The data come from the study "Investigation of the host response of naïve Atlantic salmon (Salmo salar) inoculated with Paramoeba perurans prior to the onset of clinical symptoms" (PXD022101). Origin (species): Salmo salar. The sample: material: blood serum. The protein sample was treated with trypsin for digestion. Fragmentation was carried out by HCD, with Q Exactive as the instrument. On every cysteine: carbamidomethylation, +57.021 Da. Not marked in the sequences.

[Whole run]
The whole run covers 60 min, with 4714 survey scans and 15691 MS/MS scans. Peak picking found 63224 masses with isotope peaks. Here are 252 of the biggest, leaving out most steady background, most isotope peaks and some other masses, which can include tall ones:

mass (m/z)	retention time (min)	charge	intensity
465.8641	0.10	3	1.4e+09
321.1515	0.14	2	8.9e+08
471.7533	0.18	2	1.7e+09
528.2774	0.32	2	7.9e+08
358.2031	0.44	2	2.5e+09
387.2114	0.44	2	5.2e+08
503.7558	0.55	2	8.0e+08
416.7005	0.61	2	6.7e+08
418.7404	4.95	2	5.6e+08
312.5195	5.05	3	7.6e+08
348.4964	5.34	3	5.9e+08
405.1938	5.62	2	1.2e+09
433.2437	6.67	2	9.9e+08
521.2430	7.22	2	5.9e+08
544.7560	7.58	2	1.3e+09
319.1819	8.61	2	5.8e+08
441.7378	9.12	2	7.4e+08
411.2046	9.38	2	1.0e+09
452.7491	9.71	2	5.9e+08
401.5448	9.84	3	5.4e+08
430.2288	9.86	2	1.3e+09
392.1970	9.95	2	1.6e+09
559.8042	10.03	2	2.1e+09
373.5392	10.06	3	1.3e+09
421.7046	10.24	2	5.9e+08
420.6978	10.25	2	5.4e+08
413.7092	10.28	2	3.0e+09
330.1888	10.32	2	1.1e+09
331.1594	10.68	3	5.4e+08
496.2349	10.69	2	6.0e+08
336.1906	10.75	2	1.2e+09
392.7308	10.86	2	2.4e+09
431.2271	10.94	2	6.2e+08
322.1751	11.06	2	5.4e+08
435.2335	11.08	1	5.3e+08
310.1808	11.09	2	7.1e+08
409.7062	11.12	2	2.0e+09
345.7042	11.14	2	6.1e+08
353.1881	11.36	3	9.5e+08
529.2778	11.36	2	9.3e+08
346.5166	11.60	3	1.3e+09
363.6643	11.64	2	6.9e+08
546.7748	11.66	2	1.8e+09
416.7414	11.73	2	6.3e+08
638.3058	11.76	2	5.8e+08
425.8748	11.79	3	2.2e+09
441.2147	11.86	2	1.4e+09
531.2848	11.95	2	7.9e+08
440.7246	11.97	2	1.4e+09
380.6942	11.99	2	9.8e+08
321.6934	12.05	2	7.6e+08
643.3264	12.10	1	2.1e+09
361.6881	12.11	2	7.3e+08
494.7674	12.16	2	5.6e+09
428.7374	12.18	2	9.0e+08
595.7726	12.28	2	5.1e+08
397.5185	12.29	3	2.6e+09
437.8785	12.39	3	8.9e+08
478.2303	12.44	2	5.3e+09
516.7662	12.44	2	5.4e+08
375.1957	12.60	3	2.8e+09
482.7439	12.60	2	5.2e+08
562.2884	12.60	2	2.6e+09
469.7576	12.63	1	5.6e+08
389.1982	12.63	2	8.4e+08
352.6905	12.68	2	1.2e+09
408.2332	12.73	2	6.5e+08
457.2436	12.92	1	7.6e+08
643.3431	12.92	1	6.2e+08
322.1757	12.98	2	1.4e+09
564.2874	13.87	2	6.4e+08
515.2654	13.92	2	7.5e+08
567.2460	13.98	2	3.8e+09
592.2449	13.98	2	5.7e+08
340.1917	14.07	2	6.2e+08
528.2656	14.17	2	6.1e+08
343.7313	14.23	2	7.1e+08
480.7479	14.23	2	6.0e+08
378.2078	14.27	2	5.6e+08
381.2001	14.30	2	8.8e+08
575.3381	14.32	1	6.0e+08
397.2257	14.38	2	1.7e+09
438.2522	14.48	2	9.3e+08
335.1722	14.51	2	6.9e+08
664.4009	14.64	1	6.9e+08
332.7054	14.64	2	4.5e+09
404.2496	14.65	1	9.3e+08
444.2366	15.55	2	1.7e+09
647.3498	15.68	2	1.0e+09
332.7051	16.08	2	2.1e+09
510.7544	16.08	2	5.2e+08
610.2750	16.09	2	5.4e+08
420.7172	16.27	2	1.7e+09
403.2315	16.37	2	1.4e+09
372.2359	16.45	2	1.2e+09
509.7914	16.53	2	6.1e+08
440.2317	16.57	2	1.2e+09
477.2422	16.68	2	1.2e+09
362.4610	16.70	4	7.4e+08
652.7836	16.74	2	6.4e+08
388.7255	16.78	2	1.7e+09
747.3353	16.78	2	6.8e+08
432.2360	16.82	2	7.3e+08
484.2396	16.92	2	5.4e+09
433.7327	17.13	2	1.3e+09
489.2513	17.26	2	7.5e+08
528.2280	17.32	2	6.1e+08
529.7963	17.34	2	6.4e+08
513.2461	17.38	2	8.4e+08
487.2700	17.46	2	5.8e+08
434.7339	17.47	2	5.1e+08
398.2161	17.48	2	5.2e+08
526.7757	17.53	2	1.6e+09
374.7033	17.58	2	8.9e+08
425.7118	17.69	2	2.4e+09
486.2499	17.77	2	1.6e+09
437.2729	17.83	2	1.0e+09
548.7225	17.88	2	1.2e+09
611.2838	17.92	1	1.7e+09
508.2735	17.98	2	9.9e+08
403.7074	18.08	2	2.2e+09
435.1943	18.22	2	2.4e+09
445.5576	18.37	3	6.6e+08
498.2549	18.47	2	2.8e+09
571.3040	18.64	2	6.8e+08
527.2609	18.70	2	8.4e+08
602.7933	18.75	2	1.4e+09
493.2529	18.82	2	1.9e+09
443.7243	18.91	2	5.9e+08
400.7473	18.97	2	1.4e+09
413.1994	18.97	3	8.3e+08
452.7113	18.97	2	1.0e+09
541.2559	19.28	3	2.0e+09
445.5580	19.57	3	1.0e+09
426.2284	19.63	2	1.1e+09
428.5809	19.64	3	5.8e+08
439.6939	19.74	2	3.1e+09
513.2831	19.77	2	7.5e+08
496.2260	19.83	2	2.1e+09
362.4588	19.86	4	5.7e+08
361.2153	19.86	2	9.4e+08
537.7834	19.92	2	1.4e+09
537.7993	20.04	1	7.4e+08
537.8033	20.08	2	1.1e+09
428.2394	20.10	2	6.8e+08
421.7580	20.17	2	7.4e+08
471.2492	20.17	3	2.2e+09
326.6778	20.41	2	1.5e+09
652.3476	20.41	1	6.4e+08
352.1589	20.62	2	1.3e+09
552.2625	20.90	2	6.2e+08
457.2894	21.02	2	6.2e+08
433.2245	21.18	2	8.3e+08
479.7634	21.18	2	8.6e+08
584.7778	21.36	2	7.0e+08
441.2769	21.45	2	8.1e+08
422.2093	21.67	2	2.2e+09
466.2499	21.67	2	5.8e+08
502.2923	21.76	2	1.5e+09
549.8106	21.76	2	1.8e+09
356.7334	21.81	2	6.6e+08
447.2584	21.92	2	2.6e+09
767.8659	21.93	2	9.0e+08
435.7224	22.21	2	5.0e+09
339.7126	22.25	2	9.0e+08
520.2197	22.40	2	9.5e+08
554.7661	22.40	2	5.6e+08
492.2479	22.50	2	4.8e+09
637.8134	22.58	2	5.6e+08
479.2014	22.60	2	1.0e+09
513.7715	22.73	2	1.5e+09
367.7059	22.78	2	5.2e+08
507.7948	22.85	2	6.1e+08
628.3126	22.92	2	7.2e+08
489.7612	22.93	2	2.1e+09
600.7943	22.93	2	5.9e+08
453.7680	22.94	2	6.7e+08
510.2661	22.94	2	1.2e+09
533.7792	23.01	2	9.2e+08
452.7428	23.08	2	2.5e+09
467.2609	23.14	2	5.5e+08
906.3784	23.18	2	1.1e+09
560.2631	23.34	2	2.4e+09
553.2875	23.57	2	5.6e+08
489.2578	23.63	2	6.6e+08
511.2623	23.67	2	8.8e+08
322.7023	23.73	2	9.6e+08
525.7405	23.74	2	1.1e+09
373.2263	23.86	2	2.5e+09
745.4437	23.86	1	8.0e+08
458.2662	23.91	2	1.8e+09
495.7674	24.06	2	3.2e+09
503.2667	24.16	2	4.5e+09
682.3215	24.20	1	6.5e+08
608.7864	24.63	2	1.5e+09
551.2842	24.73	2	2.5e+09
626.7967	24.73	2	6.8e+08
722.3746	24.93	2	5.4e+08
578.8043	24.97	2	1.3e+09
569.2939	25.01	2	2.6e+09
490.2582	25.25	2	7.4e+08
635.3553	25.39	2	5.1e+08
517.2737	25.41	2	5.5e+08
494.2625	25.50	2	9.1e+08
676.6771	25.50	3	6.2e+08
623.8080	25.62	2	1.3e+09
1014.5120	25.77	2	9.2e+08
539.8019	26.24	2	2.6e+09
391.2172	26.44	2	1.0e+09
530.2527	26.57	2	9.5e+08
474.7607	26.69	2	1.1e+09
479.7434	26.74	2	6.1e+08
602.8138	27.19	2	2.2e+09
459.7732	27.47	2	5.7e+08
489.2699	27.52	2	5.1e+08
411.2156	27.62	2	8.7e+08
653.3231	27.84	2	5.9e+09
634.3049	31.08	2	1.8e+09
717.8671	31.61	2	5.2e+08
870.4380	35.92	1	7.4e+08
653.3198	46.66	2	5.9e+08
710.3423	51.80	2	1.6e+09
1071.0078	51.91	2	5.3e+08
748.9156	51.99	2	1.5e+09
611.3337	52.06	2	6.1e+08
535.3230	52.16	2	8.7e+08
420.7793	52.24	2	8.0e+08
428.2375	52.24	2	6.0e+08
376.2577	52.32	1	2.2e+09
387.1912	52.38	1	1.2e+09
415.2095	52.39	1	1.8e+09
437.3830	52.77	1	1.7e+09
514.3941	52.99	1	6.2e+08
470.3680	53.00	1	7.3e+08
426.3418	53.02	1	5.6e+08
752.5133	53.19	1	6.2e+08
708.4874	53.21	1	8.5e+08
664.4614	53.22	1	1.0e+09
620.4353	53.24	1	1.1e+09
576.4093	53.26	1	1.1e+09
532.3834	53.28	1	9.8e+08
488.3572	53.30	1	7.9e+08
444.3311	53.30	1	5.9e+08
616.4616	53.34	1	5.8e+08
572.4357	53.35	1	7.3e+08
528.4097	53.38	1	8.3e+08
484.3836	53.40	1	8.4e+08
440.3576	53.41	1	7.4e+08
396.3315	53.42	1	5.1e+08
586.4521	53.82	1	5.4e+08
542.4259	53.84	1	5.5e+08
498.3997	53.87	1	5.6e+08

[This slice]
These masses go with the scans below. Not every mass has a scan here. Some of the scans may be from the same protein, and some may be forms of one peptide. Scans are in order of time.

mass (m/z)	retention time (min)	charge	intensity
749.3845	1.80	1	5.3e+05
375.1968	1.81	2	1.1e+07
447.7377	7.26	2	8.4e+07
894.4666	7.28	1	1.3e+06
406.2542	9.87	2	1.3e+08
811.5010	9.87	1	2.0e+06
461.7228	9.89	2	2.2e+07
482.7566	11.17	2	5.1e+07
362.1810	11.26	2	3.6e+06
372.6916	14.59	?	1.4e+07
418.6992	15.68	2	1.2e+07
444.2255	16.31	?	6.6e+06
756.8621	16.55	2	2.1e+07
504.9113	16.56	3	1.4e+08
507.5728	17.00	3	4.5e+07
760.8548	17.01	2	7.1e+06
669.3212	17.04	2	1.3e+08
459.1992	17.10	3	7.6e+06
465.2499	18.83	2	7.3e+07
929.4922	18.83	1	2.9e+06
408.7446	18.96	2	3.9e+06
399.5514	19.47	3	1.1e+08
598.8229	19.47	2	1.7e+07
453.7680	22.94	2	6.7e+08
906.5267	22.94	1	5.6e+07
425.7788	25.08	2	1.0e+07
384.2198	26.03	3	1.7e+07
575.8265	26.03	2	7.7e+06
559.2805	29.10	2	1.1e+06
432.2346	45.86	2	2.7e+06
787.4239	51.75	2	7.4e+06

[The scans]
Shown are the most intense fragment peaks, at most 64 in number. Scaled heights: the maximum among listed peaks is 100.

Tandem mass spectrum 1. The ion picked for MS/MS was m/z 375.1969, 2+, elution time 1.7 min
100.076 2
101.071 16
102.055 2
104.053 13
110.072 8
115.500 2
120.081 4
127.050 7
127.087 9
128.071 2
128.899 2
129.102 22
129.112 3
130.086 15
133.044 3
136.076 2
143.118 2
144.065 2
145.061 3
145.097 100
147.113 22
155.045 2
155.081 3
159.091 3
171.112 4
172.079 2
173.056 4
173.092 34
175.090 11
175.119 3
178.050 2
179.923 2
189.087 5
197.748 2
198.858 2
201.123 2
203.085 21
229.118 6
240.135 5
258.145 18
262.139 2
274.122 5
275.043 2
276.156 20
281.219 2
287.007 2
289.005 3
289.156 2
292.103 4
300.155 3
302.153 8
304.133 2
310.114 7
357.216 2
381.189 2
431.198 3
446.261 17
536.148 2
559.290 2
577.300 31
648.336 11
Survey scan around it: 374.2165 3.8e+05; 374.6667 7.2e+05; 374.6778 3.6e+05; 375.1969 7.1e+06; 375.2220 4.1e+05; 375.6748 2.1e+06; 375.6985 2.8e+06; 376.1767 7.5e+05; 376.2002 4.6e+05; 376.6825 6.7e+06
Fragment ions: 102.055 -> immonium E, 104.053 -> immonium M, 129.102 -> y1-H2O, 130.086 -> y1-NH3, 143.118 -> internal-AV-CO, 145.097 -> a2, 147.113 -> y1, 155.081 -> b2-H2O, 171.112 -> internal-AV, 173.092 -> b2, 175.090 -> internal-AM-CO, 201.123 -> internal-VE-CO, 203.085 -> internal-AM, 229.118 -> internal-VE, 258.145 -> y2-H2O, 274.122 -> internal-AMA, 276.156 -> y2, 289.156 -> y5 2+, 300.155 -> internal-AVE, 302.153 -> internal-MAV, 304.133 -> b3, 357.216 -> y3-H2O, 431.198 -> internal-MAVE, 446.261 -> y4, 559.290 -> y5-H2O, 577.300 -> y5, 648.336 -> y6
Peptide matches:
1. TAMAVEK - 0.99

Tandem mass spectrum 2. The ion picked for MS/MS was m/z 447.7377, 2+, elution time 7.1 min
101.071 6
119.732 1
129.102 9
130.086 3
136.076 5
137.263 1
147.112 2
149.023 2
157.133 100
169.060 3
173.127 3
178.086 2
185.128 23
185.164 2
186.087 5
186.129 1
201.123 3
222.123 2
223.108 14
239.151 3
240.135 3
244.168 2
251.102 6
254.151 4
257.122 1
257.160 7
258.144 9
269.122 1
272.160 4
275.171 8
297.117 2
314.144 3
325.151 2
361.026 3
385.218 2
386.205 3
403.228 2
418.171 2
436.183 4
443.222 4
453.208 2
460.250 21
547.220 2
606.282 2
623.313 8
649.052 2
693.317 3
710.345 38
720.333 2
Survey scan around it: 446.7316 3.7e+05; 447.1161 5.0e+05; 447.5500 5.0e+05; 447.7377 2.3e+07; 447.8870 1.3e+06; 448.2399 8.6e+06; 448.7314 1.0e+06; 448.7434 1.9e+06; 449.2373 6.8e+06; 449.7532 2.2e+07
Fragment ions: 101.071 -> immonium Q, 129.102 -> y1-H2O, 130.086 -> y1-NH3, 136.076 -> immonium Y, 147.112 -> y1, 157.133 -> a2, 173.127 -> internal-LS-CO, 185.128 -> b2, 186.087 -> internal-GQ, 186.129 -> b2 iso1, 201.123 -> internal-LS, 223.108 -> internal-SY-CO, 244.168 -> a3, 251.102 -> internal-SY, 254.151 -> b3-H2O, 257.122 -> internal-QQ, 257.160 -> y2-H2O, 258.144 -> y2-NH3, 272.160 -> b3, 275.171 -> y2, 314.144 -> internal-GQQ, 385.218 -> y3-H2O, 386.205 -> y3-NH3, 403.228 -> y3, 436.183 -> internal-SYGQ, 443.222 -> y4-NH3, 460.250 -> y4, 606.282 -> y5-NH3, 623.313 -> y5, 693.317 -> y6-NH3, 710.345 -> y6
Peptide matches:
1. ALSYGQQK - 0.99

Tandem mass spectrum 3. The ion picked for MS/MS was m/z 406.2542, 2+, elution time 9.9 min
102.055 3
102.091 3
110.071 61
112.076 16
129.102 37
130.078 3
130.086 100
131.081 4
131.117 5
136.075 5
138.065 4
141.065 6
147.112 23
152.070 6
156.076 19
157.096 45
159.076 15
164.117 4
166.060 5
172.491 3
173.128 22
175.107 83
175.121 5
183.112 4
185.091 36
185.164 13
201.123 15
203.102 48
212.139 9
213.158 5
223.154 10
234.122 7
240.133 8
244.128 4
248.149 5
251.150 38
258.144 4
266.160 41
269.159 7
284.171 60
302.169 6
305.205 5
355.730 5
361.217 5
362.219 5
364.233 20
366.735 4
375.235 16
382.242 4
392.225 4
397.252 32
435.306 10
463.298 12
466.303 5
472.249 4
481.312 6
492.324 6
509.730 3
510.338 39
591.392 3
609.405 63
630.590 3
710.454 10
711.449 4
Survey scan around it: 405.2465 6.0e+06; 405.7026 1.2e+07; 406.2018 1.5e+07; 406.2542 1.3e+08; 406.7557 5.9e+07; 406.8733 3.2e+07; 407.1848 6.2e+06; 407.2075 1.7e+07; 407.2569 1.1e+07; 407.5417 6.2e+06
Fragment ions: 110.071 -> immonium H, 129.102 -> y1-H2O, 130.086 -> y1-NH3, 147.112 -> y1, 173.128 -> internal-TV-CO, 175.107 -> a2, 183.112 -> internal-TV-H2O, 185.091 -> b2-H2O, 185.164 -> internal-VI-CO, 201.123 -> internal-TV, 203.102 -> b2, 213.158 -> internal-VI, 223.154 -> internal-LH-CO, 251.150 -> internal-LH, 266.160 -> y2-H2O, 284.171 -> y2, 302.169 -> b3, 305.205 -> y5 2+, 355.730 -> y6 2+, 364.233 -> internal-ILH, 397.252 -> y3, 463.298 -> internal-VILH, 492.324 -> y4-H2O, 510.338 -> y4, 609.405 -> y5, 710.454 -> y6
Peptide matches:
1. TTVILHK - 0.99

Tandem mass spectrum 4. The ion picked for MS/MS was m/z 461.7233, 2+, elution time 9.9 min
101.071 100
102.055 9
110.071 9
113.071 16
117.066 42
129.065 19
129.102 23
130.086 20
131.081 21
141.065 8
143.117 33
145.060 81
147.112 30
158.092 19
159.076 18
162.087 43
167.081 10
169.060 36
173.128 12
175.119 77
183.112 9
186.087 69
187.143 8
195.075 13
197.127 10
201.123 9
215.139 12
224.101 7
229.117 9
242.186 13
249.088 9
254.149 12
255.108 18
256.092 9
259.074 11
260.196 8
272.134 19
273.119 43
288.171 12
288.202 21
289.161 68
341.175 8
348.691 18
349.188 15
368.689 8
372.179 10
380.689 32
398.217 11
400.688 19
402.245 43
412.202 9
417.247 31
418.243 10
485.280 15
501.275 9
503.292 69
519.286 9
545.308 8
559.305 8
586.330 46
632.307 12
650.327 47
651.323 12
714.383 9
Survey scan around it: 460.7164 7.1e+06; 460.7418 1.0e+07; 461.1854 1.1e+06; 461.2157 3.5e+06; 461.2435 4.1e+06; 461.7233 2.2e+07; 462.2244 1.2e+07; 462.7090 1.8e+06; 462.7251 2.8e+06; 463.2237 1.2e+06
Fragment ions: 101.071 -> immonium Q, 117.066 -> a2, 145.060 -> b2, 158.092 -> y1-NH3, 175.119 -> y1, 186.087 -> internal-GQ, 187.143 -> internal-TL-CO, 197.127 -> internal-TL-H2O, 215.139 -> internal-TL, 249.088 -> internal-M(ox)T, 255.108 -> b3-H2O, 256.092 -> b3-NH3, 272.134 -> y2-NH3, 273.119 -> b3, 289.161 -> y2, 380.689 -> y6-H2O 2+, 402.245 -> y3, 485.280 -> y4-H2O, 503.292 -> y4, 586.330 -> y5-CH4SO, 650.327 -> y5, 714.383 -> y6-CH4SO
Peptide matches:
1. SGQM(ox)TLNR - 0.99

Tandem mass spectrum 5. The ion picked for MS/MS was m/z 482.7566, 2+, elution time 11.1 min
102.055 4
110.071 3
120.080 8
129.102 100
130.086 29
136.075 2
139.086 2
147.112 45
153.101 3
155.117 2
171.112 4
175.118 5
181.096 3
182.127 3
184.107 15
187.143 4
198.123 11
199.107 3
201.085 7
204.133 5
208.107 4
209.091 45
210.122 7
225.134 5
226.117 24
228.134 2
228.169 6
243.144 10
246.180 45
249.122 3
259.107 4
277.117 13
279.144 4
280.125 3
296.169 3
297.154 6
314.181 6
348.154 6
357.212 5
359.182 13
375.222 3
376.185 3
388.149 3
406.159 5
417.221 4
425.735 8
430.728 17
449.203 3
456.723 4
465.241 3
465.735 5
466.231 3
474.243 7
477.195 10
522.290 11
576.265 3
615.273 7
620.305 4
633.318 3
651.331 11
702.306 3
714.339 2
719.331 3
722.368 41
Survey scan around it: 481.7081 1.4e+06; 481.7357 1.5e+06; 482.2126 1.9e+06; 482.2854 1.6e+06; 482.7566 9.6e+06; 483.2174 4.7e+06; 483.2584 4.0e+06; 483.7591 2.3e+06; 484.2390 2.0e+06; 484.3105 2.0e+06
Fragment ions: 102.055 -> immonium E, 120.080 -> immonium F, 129.102 -> y1-H2O, 130.086 -> y1-NH3, 147.112 -> y1, 201.085 -> internal-AE, 225.134 -> b2-H2O, 226.117 -> b2-NH3, 228.169 -> y2-H2O, 243.144 -> b2, 246.180 -> y2, 249.122 -> internal-EF-CO, 259.107 -> internal-EF-H2O, 277.117 -> internal-EF, 296.169 -> b3-H2O, 297.154 -> b3-NH3, 314.181 -> b3, 348.154 -> internal-AEF, 357.212 -> y3-H2O, 375.222 -> y3, 376.185 -> internal-FEV, 388.149 -> internal-EFE-H2O, 406.159 -> internal-EFE, 417.221 -> y7-NH3 2+, 425.735 -> y7 2+, 474.243 -> precursor-NH3 2+, 477.195 -> internal-AEFE, 522.290 -> y4, 633.318 -> y5-H2O, 651.331 -> y5, 702.306 -> b6-NH3, 719.331 -> b6, 722.368 -> y6
Peptide matches:
1. NKAEFEVK - 0.99

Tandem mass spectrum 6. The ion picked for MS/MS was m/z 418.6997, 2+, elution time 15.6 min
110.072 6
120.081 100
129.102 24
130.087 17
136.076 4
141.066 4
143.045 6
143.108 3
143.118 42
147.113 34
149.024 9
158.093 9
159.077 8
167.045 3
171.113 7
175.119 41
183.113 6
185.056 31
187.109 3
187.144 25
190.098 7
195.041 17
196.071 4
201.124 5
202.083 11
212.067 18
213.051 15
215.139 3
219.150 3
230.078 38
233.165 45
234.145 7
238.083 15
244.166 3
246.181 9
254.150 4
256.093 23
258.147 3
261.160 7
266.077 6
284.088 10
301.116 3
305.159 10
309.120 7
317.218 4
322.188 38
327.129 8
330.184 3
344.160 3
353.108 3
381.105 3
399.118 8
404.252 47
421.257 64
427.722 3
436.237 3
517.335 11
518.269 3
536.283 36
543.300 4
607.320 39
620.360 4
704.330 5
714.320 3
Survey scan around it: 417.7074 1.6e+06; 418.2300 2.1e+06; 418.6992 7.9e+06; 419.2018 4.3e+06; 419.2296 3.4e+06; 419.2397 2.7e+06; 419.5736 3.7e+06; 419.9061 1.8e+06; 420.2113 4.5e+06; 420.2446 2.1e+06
Fragment ions: 120.081 -> immonium F, 158.093 -> y1-NH3, 175.119 -> y1, 202.083 -> a2, 212.067 -> b2-H2O, 213.051 -> b2-NH3, 230.078 -> b2, 284.088 -> b3-NH3, 301.116 -> b3, 305.159 -> y2-NH3, 322.188 -> y2, 399.118 -> b4-NH3, 421.257 -> y3, 518.269 -> y4-H2O, 536.283 -> y4, 607.320 -> y5
Peptide matches:
1. DNADVFR - 0.99

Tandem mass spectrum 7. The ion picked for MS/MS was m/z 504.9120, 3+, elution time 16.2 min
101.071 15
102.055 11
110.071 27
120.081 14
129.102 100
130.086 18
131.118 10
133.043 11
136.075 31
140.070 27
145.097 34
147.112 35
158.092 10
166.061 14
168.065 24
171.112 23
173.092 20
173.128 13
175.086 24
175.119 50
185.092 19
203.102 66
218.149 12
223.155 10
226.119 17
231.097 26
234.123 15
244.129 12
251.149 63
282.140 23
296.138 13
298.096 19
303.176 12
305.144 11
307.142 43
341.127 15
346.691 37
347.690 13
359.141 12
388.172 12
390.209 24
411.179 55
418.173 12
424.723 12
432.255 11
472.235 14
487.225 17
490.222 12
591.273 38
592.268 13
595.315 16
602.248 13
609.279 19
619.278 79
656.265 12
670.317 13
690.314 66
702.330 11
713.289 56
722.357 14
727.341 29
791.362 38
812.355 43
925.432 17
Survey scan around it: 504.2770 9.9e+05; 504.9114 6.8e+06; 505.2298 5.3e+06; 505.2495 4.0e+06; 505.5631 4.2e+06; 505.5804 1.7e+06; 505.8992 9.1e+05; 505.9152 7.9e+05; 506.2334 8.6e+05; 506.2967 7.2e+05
Fragment ions: 101.071 -> immonium Q, 110.071 -> immonium H, 133.043 -> immonium C(cam), 158.092 -> y1-NH3, 175.119 -> y1, 223.155 -> a2, 251.149 -> b2, 296.138 -> b5-H2O 2+, 303.176 -> y2, 305.144 -> b5 2+, 390.209 -> y3, 411.179 -> b3, 487.225 -> y4-NH3, 490.222 -> b4-H2O, 591.273 -> b5-H2O, 602.248 -> y5-NH3, 609.279 -> b5, 619.278 -> y5, 690.314 -> y6, 722.357 -> b6, 791.362 -> y7
Peptide matches:
1. LHCPTLTADNSQR - 0.99

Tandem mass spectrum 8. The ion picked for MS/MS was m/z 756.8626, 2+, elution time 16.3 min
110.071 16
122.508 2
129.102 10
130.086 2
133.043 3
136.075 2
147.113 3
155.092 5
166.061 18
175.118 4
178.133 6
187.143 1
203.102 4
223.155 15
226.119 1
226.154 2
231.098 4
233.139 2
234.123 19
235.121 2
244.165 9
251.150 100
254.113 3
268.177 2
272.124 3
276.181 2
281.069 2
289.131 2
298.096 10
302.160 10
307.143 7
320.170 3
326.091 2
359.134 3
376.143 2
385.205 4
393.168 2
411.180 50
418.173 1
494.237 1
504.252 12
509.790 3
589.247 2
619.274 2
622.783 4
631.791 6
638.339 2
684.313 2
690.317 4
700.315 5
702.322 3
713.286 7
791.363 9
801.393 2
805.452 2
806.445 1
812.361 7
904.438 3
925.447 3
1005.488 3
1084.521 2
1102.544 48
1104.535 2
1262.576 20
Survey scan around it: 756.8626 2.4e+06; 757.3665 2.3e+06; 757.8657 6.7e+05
Same neutral mass as scan 7, at another charge and at about the same time. Shared peaks include that scan's b2, b3, y1, y5, y6 and y7.
Fragment ions: 110.071 -> immonium H, 133.043 -> immonium C(cam), 175.118 -> y1, 223.155 -> a2, 233.139 -> b2-H2O, 251.150 -> b2, 298.096 -> internal-HC, 359.134 -> internal-CPT, 393.168 -> b3-H2O, 411.180 -> b3, 504.252 -> y4, 619.274 -> y5, 622.783 -> y11-H2O 2+, 631.791 -> y11 2+, 690.317 -> y6, 700.315 -> y12 2+, 791.363 -> y7, 904.438 -> y8, 1005.488 -> y9, 1102.544 -> y10, 1262.576 -> y11
Peptide matches:
1. LHCPTLTADNSQR - 0.99

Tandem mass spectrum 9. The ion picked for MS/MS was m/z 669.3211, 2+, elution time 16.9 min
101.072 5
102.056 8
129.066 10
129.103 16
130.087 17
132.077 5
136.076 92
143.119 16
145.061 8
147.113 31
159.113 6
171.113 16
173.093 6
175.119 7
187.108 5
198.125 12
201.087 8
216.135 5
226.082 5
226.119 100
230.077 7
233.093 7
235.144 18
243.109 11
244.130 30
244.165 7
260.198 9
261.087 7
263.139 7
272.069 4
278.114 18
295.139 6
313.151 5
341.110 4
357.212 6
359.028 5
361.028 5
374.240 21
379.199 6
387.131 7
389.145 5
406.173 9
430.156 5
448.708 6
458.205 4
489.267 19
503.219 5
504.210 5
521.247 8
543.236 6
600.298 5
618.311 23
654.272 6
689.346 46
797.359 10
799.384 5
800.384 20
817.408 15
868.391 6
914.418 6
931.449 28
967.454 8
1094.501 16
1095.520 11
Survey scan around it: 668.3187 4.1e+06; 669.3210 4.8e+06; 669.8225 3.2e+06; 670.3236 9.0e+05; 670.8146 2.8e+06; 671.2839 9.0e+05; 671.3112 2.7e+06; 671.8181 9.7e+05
Fragment ions: 101.072 -> immonium Q, 102.056 -> immonium E, 129.103 -> y1-H2O, 130.087 -> y1-NH3, 136.076 -> immonium Y, 145.061 -> b2, 147.113 -> y1, 159.113 -> internal-SV-CO, 173.093 -> internal-AE-CO, 187.108 -> internal-SV, 201.087 -> internal-AE, 216.135 -> a3, 226.119 -> b3-H2O, 230.077 -> internal-DN, 235.144 -> internal-VY-CO, 243.109 -> internal-NQ, 244.130 -> b3, 260.198 -> y2, 263.139 -> internal-VY, 278.114 -> internal-YN, 357.212 -> y3-NH3, 374.240 -> y3, 406.173 -> internal-YNQ, 430.156 -> internal-AEDN, 489.267 -> y4, 504.210 -> b5-NH3, 600.298 -> y5-H2O, 618.311 -> y5, 689.346 -> y6, 800.384 -> y7-NH3, 817.408 -> y7, 914.418 -> y8-NH3, 931.449 -> y8
Peptide matches:
1. GSVYNQAEDNIK - 0.99

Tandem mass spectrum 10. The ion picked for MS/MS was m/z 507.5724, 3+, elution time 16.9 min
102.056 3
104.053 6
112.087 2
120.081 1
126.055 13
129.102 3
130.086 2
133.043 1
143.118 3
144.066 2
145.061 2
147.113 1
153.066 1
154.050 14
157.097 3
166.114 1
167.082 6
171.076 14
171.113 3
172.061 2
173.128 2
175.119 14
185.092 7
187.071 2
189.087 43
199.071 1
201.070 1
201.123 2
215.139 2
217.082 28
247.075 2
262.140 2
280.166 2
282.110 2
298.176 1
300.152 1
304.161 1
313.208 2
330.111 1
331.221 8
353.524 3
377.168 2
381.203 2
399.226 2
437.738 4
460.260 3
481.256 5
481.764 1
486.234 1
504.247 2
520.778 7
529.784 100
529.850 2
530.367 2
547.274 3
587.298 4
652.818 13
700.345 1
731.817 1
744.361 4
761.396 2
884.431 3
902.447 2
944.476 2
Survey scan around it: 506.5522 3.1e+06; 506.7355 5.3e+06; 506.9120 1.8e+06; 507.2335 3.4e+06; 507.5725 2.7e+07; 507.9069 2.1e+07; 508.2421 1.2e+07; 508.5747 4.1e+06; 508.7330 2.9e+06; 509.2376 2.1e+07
Fragment ions: 102.056 -> immonium E, 104.053 -> immonium M, 112.087 -> immonium R-NH3, 157.097 -> internal-PS-CO, 166.114 -> y2 2+, 167.082 -> internal-PS-H2O, 173.128 -> internal-SI-CO, 175.119 -> y1, 185.092 -> internal-PS, 189.087 -> a2, 199.071 -> b2-H2O, 201.123 -> internal-SI, 215.139 -> internal-IT, 217.082 -> b2, 247.075 -> internal-MD, 280.166 -> internal-PSI-H2O, 298.176 -> internal-PSI, 313.208 -> y2-H2O, 330.111 -> b3-H2O, 331.221 -> y2, 381.203 -> y6 2+, 399.226 -> internal-PSIT, 437.738 -> y7 2+, 460.260 -> y3, 481.256 -> y8 2+, 486.234 -> internal-AEER, 520.778 -> y9-H2O 2+, 529.784 -> y9 2+, 587.298 -> y10 2+, 652.818 -> y11 2+, 744.361 -> y6-NH3, 761.396 -> y6, 944.476 -> y8-NH3
Peptide matches:
1. SEMDPSITAEERR - 0.99

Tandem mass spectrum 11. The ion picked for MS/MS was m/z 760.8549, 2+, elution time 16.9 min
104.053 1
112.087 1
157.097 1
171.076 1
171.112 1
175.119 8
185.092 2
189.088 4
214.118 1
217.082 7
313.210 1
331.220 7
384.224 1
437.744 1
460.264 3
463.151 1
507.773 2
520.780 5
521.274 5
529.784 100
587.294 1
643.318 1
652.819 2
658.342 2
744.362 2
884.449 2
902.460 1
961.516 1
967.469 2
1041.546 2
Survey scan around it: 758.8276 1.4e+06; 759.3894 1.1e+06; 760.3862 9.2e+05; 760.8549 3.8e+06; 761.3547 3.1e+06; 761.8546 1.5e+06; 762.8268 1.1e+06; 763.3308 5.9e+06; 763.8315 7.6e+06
The same neutral mass as scan 10, at another charge and at about the same time. The peaks in common include scan 10's b2, y1, y2, y3, y7 2+, y9 2+, y10 2+ and y11 2+.
Fragment ions: 104.053 -> immonium M, 112.087 -> immonium R-NH3, 157.097 -> internal-PS-CO, 175.119 -> y1, 185.092 -> internal-PS, 189.088 -> a2, 217.082 -> b2, 313.210 -> y2-H2O, 331.220 -> y2, 437.744 -> y7 2+, 460.264 -> y3, 463.151 -> b4, 520.780 -> y9-H2O 2+, 521.274 -> y9-NH3 2+, 529.784 -> y9 2+, 587.294 -> y10 2+, 643.318 -> y5-NH3, 652.819 -> y11 2+, 744.362 -> y6-NH3, 961.516 -> y8
Peptide matches:
1. SEMDPSITAEERR - 0.99

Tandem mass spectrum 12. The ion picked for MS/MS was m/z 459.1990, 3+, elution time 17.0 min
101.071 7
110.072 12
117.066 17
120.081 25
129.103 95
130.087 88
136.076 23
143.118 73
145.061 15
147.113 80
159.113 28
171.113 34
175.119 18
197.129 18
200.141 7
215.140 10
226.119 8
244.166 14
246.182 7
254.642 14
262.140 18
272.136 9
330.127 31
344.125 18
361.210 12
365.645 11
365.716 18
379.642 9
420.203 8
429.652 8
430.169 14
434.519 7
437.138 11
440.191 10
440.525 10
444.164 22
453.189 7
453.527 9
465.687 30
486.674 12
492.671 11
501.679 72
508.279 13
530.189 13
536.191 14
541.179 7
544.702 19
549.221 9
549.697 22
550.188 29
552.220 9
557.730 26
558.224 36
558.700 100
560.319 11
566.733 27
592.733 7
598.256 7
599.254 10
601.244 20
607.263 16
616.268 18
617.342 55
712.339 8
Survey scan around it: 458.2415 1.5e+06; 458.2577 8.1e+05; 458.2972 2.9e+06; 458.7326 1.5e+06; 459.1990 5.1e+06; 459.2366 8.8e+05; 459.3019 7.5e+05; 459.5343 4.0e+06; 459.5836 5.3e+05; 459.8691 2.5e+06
Fragment ions: 101.071 -> immonium Q, 117.066 -> a2, 129.103 -> y1-H2O, 130.087 -> y1-NH3, 136.076 -> immonium Y, 145.061 -> b2, 147.113 -> y1, 226.119 -> b3-H2O, 440.191 -> y11 3+, 440.525 -> y11 3+ iso1, 453.189 -> precursor-H2O 3+, 453.527 -> precursor-NH3 3+, 557.730 -> y9-H2O 2+, 558.224 -> y9-NH3 2+, 566.733 -> y9 2+, 607.263 -> y10-H2O 2+, 616.268 -> y10 2+
Peptide matches:
1. GSVYNQAEDNIK with a calcium ion in place of two protons (+37.947 Da) (unlocalised) - 0.30

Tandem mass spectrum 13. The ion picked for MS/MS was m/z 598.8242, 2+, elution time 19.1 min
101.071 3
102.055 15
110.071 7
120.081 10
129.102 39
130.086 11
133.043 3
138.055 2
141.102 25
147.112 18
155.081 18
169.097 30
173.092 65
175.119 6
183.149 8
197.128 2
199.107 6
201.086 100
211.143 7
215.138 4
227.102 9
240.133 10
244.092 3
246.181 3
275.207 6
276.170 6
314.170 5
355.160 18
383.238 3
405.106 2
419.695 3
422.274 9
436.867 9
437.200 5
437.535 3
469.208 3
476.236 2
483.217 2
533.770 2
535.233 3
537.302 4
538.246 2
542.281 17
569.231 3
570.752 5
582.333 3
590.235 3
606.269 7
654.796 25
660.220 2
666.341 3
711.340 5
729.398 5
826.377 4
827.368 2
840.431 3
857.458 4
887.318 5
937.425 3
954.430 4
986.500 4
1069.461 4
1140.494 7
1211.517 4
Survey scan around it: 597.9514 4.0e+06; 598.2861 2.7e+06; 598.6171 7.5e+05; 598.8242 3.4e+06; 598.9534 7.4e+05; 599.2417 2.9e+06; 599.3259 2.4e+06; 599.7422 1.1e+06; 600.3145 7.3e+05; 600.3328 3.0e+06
Fragment ions: 101.071 -> immonium Q, 102.055 -> immonium E, 110.071 -> immonium H, 120.081 -> immonium F, 129.102 -> y1-H2O, 130.086 -> y1-NH3, 147.112 -> y1, 183.149 -> a2, 211.143 -> b2, 246.181 -> y2, 383.238 -> y3, 476.236 -> b8 2+, 533.770 -> y9-NH3 2+, 542.281 -> y9 2+, 582.333 -> y5, 729.398 -> y6, 840.431 -> y7-NH3, 857.458 -> y7, 986.500 -> y8
Peptide matches:
1. IPEQFAQHVK - 0.99

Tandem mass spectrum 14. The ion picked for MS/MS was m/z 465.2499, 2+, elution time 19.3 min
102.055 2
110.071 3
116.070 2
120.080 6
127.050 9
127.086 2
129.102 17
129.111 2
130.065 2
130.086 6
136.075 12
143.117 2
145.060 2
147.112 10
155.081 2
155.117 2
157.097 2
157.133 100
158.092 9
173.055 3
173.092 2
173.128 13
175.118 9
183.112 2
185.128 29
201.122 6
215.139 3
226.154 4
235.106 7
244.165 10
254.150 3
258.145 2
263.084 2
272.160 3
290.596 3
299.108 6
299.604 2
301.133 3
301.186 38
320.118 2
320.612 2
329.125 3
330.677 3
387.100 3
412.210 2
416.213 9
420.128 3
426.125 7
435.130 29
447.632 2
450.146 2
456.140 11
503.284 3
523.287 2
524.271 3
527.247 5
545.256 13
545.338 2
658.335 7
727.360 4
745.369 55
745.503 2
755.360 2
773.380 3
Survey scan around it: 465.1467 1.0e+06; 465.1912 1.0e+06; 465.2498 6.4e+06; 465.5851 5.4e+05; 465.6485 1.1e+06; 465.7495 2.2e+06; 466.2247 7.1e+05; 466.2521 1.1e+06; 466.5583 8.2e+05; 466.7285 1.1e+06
Fragment ions: 102.055 -> immonium E, 127.086 -> internal-GP-CO, 129.102 -> y1-H2O, 130.086 -> y1-NH3, 145.060 -> internal-DG-CO, 147.112 -> y1, 155.081 -> internal-GP, 157.133 -> a2, 173.055 -> internal-DG, 173.128 -> internal-LS-CO, 183.112 -> internal-LS-H2O, 185.128 -> b2, 201.122 -> internal-LS, 226.154 -> y2-H2O, 244.165 -> y2, 254.150 -> b3-H2O, 272.160 -> b3, 301.186 -> y3, 416.213 -> y4, 527.247 -> y5-H2O, 545.256 -> y5, 658.335 -> y6, 727.360 -> y7-H2O, 745.369 -> y7
Peptide matches:
1. ALSLEDGPK - 0.99

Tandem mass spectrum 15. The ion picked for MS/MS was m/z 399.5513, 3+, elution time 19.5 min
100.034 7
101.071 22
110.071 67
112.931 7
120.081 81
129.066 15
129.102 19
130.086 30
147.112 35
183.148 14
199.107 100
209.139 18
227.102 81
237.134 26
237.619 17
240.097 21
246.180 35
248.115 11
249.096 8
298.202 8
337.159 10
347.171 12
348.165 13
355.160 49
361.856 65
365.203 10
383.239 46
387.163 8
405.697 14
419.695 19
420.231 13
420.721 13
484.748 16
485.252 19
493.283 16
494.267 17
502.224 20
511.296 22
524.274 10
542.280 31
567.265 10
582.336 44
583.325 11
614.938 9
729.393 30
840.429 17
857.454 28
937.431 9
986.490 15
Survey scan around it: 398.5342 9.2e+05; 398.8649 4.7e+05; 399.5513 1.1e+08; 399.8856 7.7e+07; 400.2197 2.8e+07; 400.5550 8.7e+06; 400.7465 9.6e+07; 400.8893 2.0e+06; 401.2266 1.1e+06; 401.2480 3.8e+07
Same neutral mass as scan 13, in a different charge state and at about the same time. Recurring here: that scan's y1, y2, y3, y5, y6, y7, y8 and y9 2+.
Fragment ions: 101.071 -> immonium Q, 110.071 -> immonium H, 120.081 -> immonium F, 129.102 -> y1-H2O, 130.086 -> y1-NH3, 147.112 -> y1, 183.148 -> a2, 199.107 -> internal-PE-CO, 209.139 -> internal-HV-CO, 227.102 -> internal-PE, 237.134 -> internal-HV, 246.180 -> y2, 337.159 -> internal-AQH, 347.171 -> internal-QFA, 355.160 -> internal-PEQ, 361.856 -> y9 3+, 365.203 -> y6 2+, 383.239 -> y3, 420.721 -> y7-NH3 2+, 484.748 -> y8-H2O 2+, 485.252 -> y8-H2O 2+ iso1, 493.283 -> y4-H2O, 494.267 -> y4-NH3, 502.224 -> internal-PEQF, 511.296 -> y4, 542.280 -> y9 2+, 582.336 -> y5, 729.393 -> y6, 840.429 -> y7-NH3, 857.454 -> y7, 986.490 -> y8
Peptide matches:
1. IPEQFAQHVK - 0.99

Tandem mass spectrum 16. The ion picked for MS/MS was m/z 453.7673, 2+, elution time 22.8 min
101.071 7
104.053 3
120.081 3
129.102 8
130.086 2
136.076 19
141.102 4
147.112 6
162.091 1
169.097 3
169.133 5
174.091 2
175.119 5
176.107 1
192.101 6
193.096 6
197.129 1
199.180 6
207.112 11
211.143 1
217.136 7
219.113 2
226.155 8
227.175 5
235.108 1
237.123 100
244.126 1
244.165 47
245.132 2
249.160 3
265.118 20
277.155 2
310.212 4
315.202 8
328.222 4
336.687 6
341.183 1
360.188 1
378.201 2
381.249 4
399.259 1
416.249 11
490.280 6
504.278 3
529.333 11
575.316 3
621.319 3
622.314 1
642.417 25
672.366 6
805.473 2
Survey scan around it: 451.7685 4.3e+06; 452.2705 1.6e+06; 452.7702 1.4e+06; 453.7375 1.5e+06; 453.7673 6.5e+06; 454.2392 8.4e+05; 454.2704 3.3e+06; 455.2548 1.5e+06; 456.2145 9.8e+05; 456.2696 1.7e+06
Fragment ions: 129.102 -> y1-H2O, 130.086 -> y1-NH3, 136.076 -> immonium Y, 141.102 -> internal-AP-CO, 147.112 -> y1, 169.097 -> internal-AP, 199.180 -> internal-LI-CO, 226.155 -> y2-H2O, 227.175 -> internal-LI, 237.123 -> a2, 244.165 -> y2, 249.160 -> internal-YL-CO, 265.118 -> b2, 277.155 -> internal-YL, 310.212 -> internal-LIT-H2O, 315.202 -> y3, 328.222 -> internal-LIT, 360.188 -> b3-H2O, 378.201 -> b3, 399.259 -> internal-LITA, 416.249 -> y4, 529.333 -> y5, 642.417 -> y6, 805.473 -> y7
Peptide matches:
1. TYLITAPK - 0.99

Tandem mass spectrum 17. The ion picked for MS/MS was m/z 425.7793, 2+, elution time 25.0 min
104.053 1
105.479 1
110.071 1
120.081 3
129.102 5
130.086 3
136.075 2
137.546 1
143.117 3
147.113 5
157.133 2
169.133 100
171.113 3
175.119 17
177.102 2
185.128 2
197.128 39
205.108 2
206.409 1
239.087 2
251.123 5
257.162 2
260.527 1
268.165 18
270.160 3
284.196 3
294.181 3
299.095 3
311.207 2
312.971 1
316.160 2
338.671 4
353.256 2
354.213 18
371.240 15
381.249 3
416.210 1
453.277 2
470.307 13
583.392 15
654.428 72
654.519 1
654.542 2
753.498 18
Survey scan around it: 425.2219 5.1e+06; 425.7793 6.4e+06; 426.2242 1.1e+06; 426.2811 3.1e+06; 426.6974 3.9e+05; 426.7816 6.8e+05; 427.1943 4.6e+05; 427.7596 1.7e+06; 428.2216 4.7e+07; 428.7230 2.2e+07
Fragment ions: 143.117 -> internal-VA-CO, 157.133 -> internal-AL-CO, 169.133 -> a2, 171.113 -> internal-VA, 175.119 -> y1, 185.128 -> internal-AL, 197.128 -> b2, 257.162 -> y2-NH3, 268.165 -> b3, 284.196 -> internal-VAL, 353.256 -> a4, 354.213 -> y3-NH3, 371.240 -> y3, 381.249 -> b4, 453.277 -> y4-NH3, 470.307 -> y4, 583.392 -> y5, 654.428 -> y6, 753.498 -> y7
Peptide matches:
1. PVALVPVR - 0.99

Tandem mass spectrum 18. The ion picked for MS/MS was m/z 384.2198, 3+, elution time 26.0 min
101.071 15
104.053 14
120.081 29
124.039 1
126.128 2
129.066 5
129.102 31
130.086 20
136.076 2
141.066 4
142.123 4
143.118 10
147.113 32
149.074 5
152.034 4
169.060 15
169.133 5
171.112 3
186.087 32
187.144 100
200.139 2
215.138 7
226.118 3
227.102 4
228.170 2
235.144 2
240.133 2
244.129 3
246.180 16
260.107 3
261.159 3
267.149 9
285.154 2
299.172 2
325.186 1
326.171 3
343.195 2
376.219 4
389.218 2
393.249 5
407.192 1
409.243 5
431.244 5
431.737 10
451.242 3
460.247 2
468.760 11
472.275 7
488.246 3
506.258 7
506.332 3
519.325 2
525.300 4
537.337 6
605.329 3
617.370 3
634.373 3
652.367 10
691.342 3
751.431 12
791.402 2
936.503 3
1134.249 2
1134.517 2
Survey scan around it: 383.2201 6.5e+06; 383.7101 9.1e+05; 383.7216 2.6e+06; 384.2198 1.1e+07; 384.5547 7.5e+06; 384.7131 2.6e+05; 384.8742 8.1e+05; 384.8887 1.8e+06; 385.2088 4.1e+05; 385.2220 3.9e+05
Fragment ions: 101.071 -> immonium Q, 129.102 -> y1-H2O, 130.086 -> y1-NH3, 136.076 -> immonium Y, 143.118 -> internal-LG-CO, 147.113 -> y1, 171.112 -> internal-LG, 186.087 -> internal-GQ, 187.144 -> a2, 215.138 -> b2, 228.170 -> y2-H2O, 244.129 -> internal-DK, 246.180 -> y2, 285.154 -> internal-GQV, 299.172 -> internal-LGQ, 343.195 -> internal-VDK, 376.219 -> y6 2+, 407.192 -> internal-DKY, 409.243 -> y3, 431.244 -> y7-H2O 2+, 431.737 -> y7-NH3 2+, 460.247 -> y8-NH3 2+, 468.760 -> y8 2+, 506.258 -> internal-VDKY, 519.325 -> y4-H2O, 525.300 -> y9 2+, 537.337 -> y4, 652.367 -> y5, 751.431 -> y6, 936.503 -> y8
Peptide matches:
1. TLGQVDKYVK - 0.99

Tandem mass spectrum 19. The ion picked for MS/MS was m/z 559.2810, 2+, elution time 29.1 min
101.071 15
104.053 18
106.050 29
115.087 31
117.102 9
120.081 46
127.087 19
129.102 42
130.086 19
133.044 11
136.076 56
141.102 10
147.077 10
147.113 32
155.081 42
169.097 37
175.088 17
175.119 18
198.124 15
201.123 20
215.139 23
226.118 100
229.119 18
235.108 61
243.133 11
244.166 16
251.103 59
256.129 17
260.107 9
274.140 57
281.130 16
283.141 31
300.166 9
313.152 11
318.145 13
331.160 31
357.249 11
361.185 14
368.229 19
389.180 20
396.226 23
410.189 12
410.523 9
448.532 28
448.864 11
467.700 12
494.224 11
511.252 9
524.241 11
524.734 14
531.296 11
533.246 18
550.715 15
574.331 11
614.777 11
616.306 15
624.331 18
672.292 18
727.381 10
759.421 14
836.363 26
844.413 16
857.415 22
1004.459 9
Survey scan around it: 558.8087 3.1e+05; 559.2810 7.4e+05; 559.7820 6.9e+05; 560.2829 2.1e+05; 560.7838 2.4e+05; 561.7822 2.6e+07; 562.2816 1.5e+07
Fragment ions: 101.071 -> immonium Q, 106.050 -> y1, 136.076 -> immonium Y, 201.123 -> a2, 226.118 -> internal-GPA, 229.119 -> b2, 256.129 -> y3-H2O, 274.140 -> y3, 283.141 -> internal-PQG, 313.152 -> y4-H2O, 318.145 -> internal-YGP, 331.160 -> y4, 389.180 -> internal-YGPA, 396.226 -> internal-PQGL, 494.224 -> y5, 511.252 -> b5, 616.306 -> internal-PQGLYG, 624.331 -> b6, 844.413 -> b8, 1004.459 -> y10
Peptide matches:
1. LDPQGLYGPAS - 0.99

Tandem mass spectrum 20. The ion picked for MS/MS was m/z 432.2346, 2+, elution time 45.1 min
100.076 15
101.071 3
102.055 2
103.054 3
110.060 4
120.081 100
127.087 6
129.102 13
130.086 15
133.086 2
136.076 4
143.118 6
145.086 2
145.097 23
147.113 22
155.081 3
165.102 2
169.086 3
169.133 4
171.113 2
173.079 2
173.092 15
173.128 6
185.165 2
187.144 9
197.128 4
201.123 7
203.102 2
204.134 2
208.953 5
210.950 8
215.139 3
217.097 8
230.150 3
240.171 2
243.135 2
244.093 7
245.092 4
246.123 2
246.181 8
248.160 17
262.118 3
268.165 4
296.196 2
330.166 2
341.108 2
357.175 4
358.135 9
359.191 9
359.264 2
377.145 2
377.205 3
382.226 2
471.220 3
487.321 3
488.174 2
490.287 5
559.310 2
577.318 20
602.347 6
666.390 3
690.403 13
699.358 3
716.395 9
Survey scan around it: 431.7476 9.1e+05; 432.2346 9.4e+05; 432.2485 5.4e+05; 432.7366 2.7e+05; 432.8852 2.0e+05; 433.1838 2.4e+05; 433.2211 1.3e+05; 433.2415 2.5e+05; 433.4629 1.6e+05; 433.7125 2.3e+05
Fragment ions: 101.071 -> immonium Q, 120.081 -> immonium F, 129.102 -> y1-H2O, 130.086 -> y1-NH3, 147.113 -> y1, 245.092 -> b2-NH3, 246.181 -> y2, 262.118 -> b2, 357.175 -> internal-DQI, 358.135 -> internal-NDQ, 359.264 -> y3, 377.145 -> b3, 471.220 -> internal-NDQI, 487.321 -> y4, 488.174 -> b4-NH3, 602.347 -> y5, 716.395 -> y6
Peptide matches:
1. FNDQIVK - 0.99
Probable co-eluting peptide: ATLSIETK, 2+, precursor 431.75. Ions: 173.092 -> b2, 248.160 -> y2, 377.205 -> y3, 490.287 -> y4, 577.318 -> y5, 690.403 -> y6

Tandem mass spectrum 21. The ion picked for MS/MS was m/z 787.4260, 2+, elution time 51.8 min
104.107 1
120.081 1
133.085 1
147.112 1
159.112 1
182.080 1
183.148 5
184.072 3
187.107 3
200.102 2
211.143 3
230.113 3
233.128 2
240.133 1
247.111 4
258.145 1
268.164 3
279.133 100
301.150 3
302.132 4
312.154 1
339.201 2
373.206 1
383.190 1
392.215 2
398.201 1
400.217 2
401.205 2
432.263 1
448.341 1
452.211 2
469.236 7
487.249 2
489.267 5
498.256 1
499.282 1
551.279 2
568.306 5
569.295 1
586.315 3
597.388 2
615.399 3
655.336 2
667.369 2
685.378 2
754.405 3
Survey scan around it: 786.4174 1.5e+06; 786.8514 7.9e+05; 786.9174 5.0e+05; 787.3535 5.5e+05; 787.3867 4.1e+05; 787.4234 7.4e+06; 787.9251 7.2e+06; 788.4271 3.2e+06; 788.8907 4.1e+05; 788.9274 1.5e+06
Fragment ions: 159.112 -> a2, 182.080 -> y1, 183.148 -> internal-PL-CO, 187.107 -> b2, 200.102 -> internal-QA, 211.143 -> internal-PL, 230.113 -> internal-TQ, 240.133 -> internal-AVS-H2O, 258.145 -> internal-AVS, 268.164 -> b3-H2O, 279.133 -> y2, 301.150 -> internal-TQA, 302.132 -> internal-SVD, 312.154 -> internal-DVP, 392.215 -> y3, 400.217 -> internal-VTQA, 489.267 -> y4, 498.256 -> b5-NH3, 568.306 -> b6-H2O, 586.315 -> b6, 667.369 -> b7-H2O, 685.378 -> b7, 754.405 -> b8-H2O
Peptide matches:
1. VSVTQAVSVDVPLPY - 0.99

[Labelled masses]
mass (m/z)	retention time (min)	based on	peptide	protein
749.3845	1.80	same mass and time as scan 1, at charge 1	TAMAVEK	Complement C5 isoform X1 (A0A1S3PRG9)
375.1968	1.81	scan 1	TAMAVEK	Complement C5 isoform X1 (A0A1S3PRG9)
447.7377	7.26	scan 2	ALSYGQQK	Complement C5 isoform X1 (A0A1S3PRG9)
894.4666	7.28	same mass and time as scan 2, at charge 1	ALSYGQQK	Complement C5 isoform X1 (A0A1S3PRG9)
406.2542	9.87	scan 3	TTVILHK	Complement C5 isoform X1 (A0A1S3PRG9)
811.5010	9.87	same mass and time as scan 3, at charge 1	TTVILHK	Complement C5 isoform X1 (A0A1S3PRG9)
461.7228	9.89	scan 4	SGQM(ox)TLNR	Complement C5 isoform X1 (A0A1S3PRG9)
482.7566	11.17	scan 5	NKAEFEVK	Complement C5 isoform X1 (A0A1S3PRG9)
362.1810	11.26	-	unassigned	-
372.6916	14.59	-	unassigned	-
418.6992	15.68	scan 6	DNADVFR	Complement C5 isoform X1 (A0A1S3PRG9)
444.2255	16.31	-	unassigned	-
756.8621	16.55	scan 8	LHCPTLTADNSQR	Complement C5 isoform X1 (A0A1S3PRG9)
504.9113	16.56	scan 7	LHCPTLTADNSQR	Complement C5 isoform X1 (A0A1S3PRG9)
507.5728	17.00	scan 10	SEMDPSITAEERR	Complement C5 isoform X1 (A0A1S3PRG9)
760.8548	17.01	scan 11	SEMDPSITAEERR	Complement C5 isoform X1 (A0A1S3PRG9)
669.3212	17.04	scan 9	GSVYNQAEDNIK	Complement C5 isoform X1 (A0A1S3PRG9)
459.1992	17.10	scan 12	GSVYNQAEDNIK and a calcium ion in place of two protons (+37.947 Da), position not fixed by the fragments (only a guess)	Complement C5 isoform X1 (A0A1S3PRG9), if the peptide is right
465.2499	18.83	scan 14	ALSLEDGPK	Complement C5 isoform X1 (A0A1S3PRG9)
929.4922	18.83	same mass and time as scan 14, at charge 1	ALSLEDGPK	Complement C5 isoform X1 (A0A1S3PRG9)
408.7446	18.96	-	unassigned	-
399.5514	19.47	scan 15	IPEQFAQHVK	Complement C5 isoform X1 (A0A1S3PRG9)
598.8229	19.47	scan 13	IPEQFAQHVK	Complement C5 isoform X1 (A0A1S3PRG9)
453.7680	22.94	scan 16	TYLITAPK	Complement C5 isoform X1 (A0A1S3PRG9)
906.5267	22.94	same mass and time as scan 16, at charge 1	TYLITAPK	Complement C5 isoform X1 (A0A1S3PRG9)
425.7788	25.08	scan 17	PVALVPVR	Complement C5 isoform X1 (A0A1S3PRG9)
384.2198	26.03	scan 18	TLGQVDKYVK	Complement C5 isoform X1 (A0A1S3PRG9)
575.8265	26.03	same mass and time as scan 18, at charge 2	TLGQVDKYVK	Complement C5 isoform X1 (A0A1S3PRG9)
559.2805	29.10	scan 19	LDPQGLYGPAS	Complement C5 isoform X1 (A0A1S3PRG9)
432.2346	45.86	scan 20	FNDQIVK	Complement C5 isoform X1 (A0A1S3PRG9)
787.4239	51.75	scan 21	VSVTQAVSVDVPLPY	Complement C5 isoform X1 (A0A1S3PRG9)

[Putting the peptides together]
- Scans 1, 2, 3, 4, 5, 6, 7, 8, 9, 10, 11, 13, 14, 15, 16, 17, 18, 19, 20 and 21: 17 peptides of Complement C5 isoform X1 (c5, A0A1S3PRG9). These scans cover residues 22-29, 106-115, 213-220, 275-281, 303-311, 380-387, 403-415, 645-651, 682-689, 789-796, 829-843, 855-866, 934-940, 959-969, 1101-1110, 1167-1173 and 1552-1564 of its 1692 residues. Scan 12 may belong here too.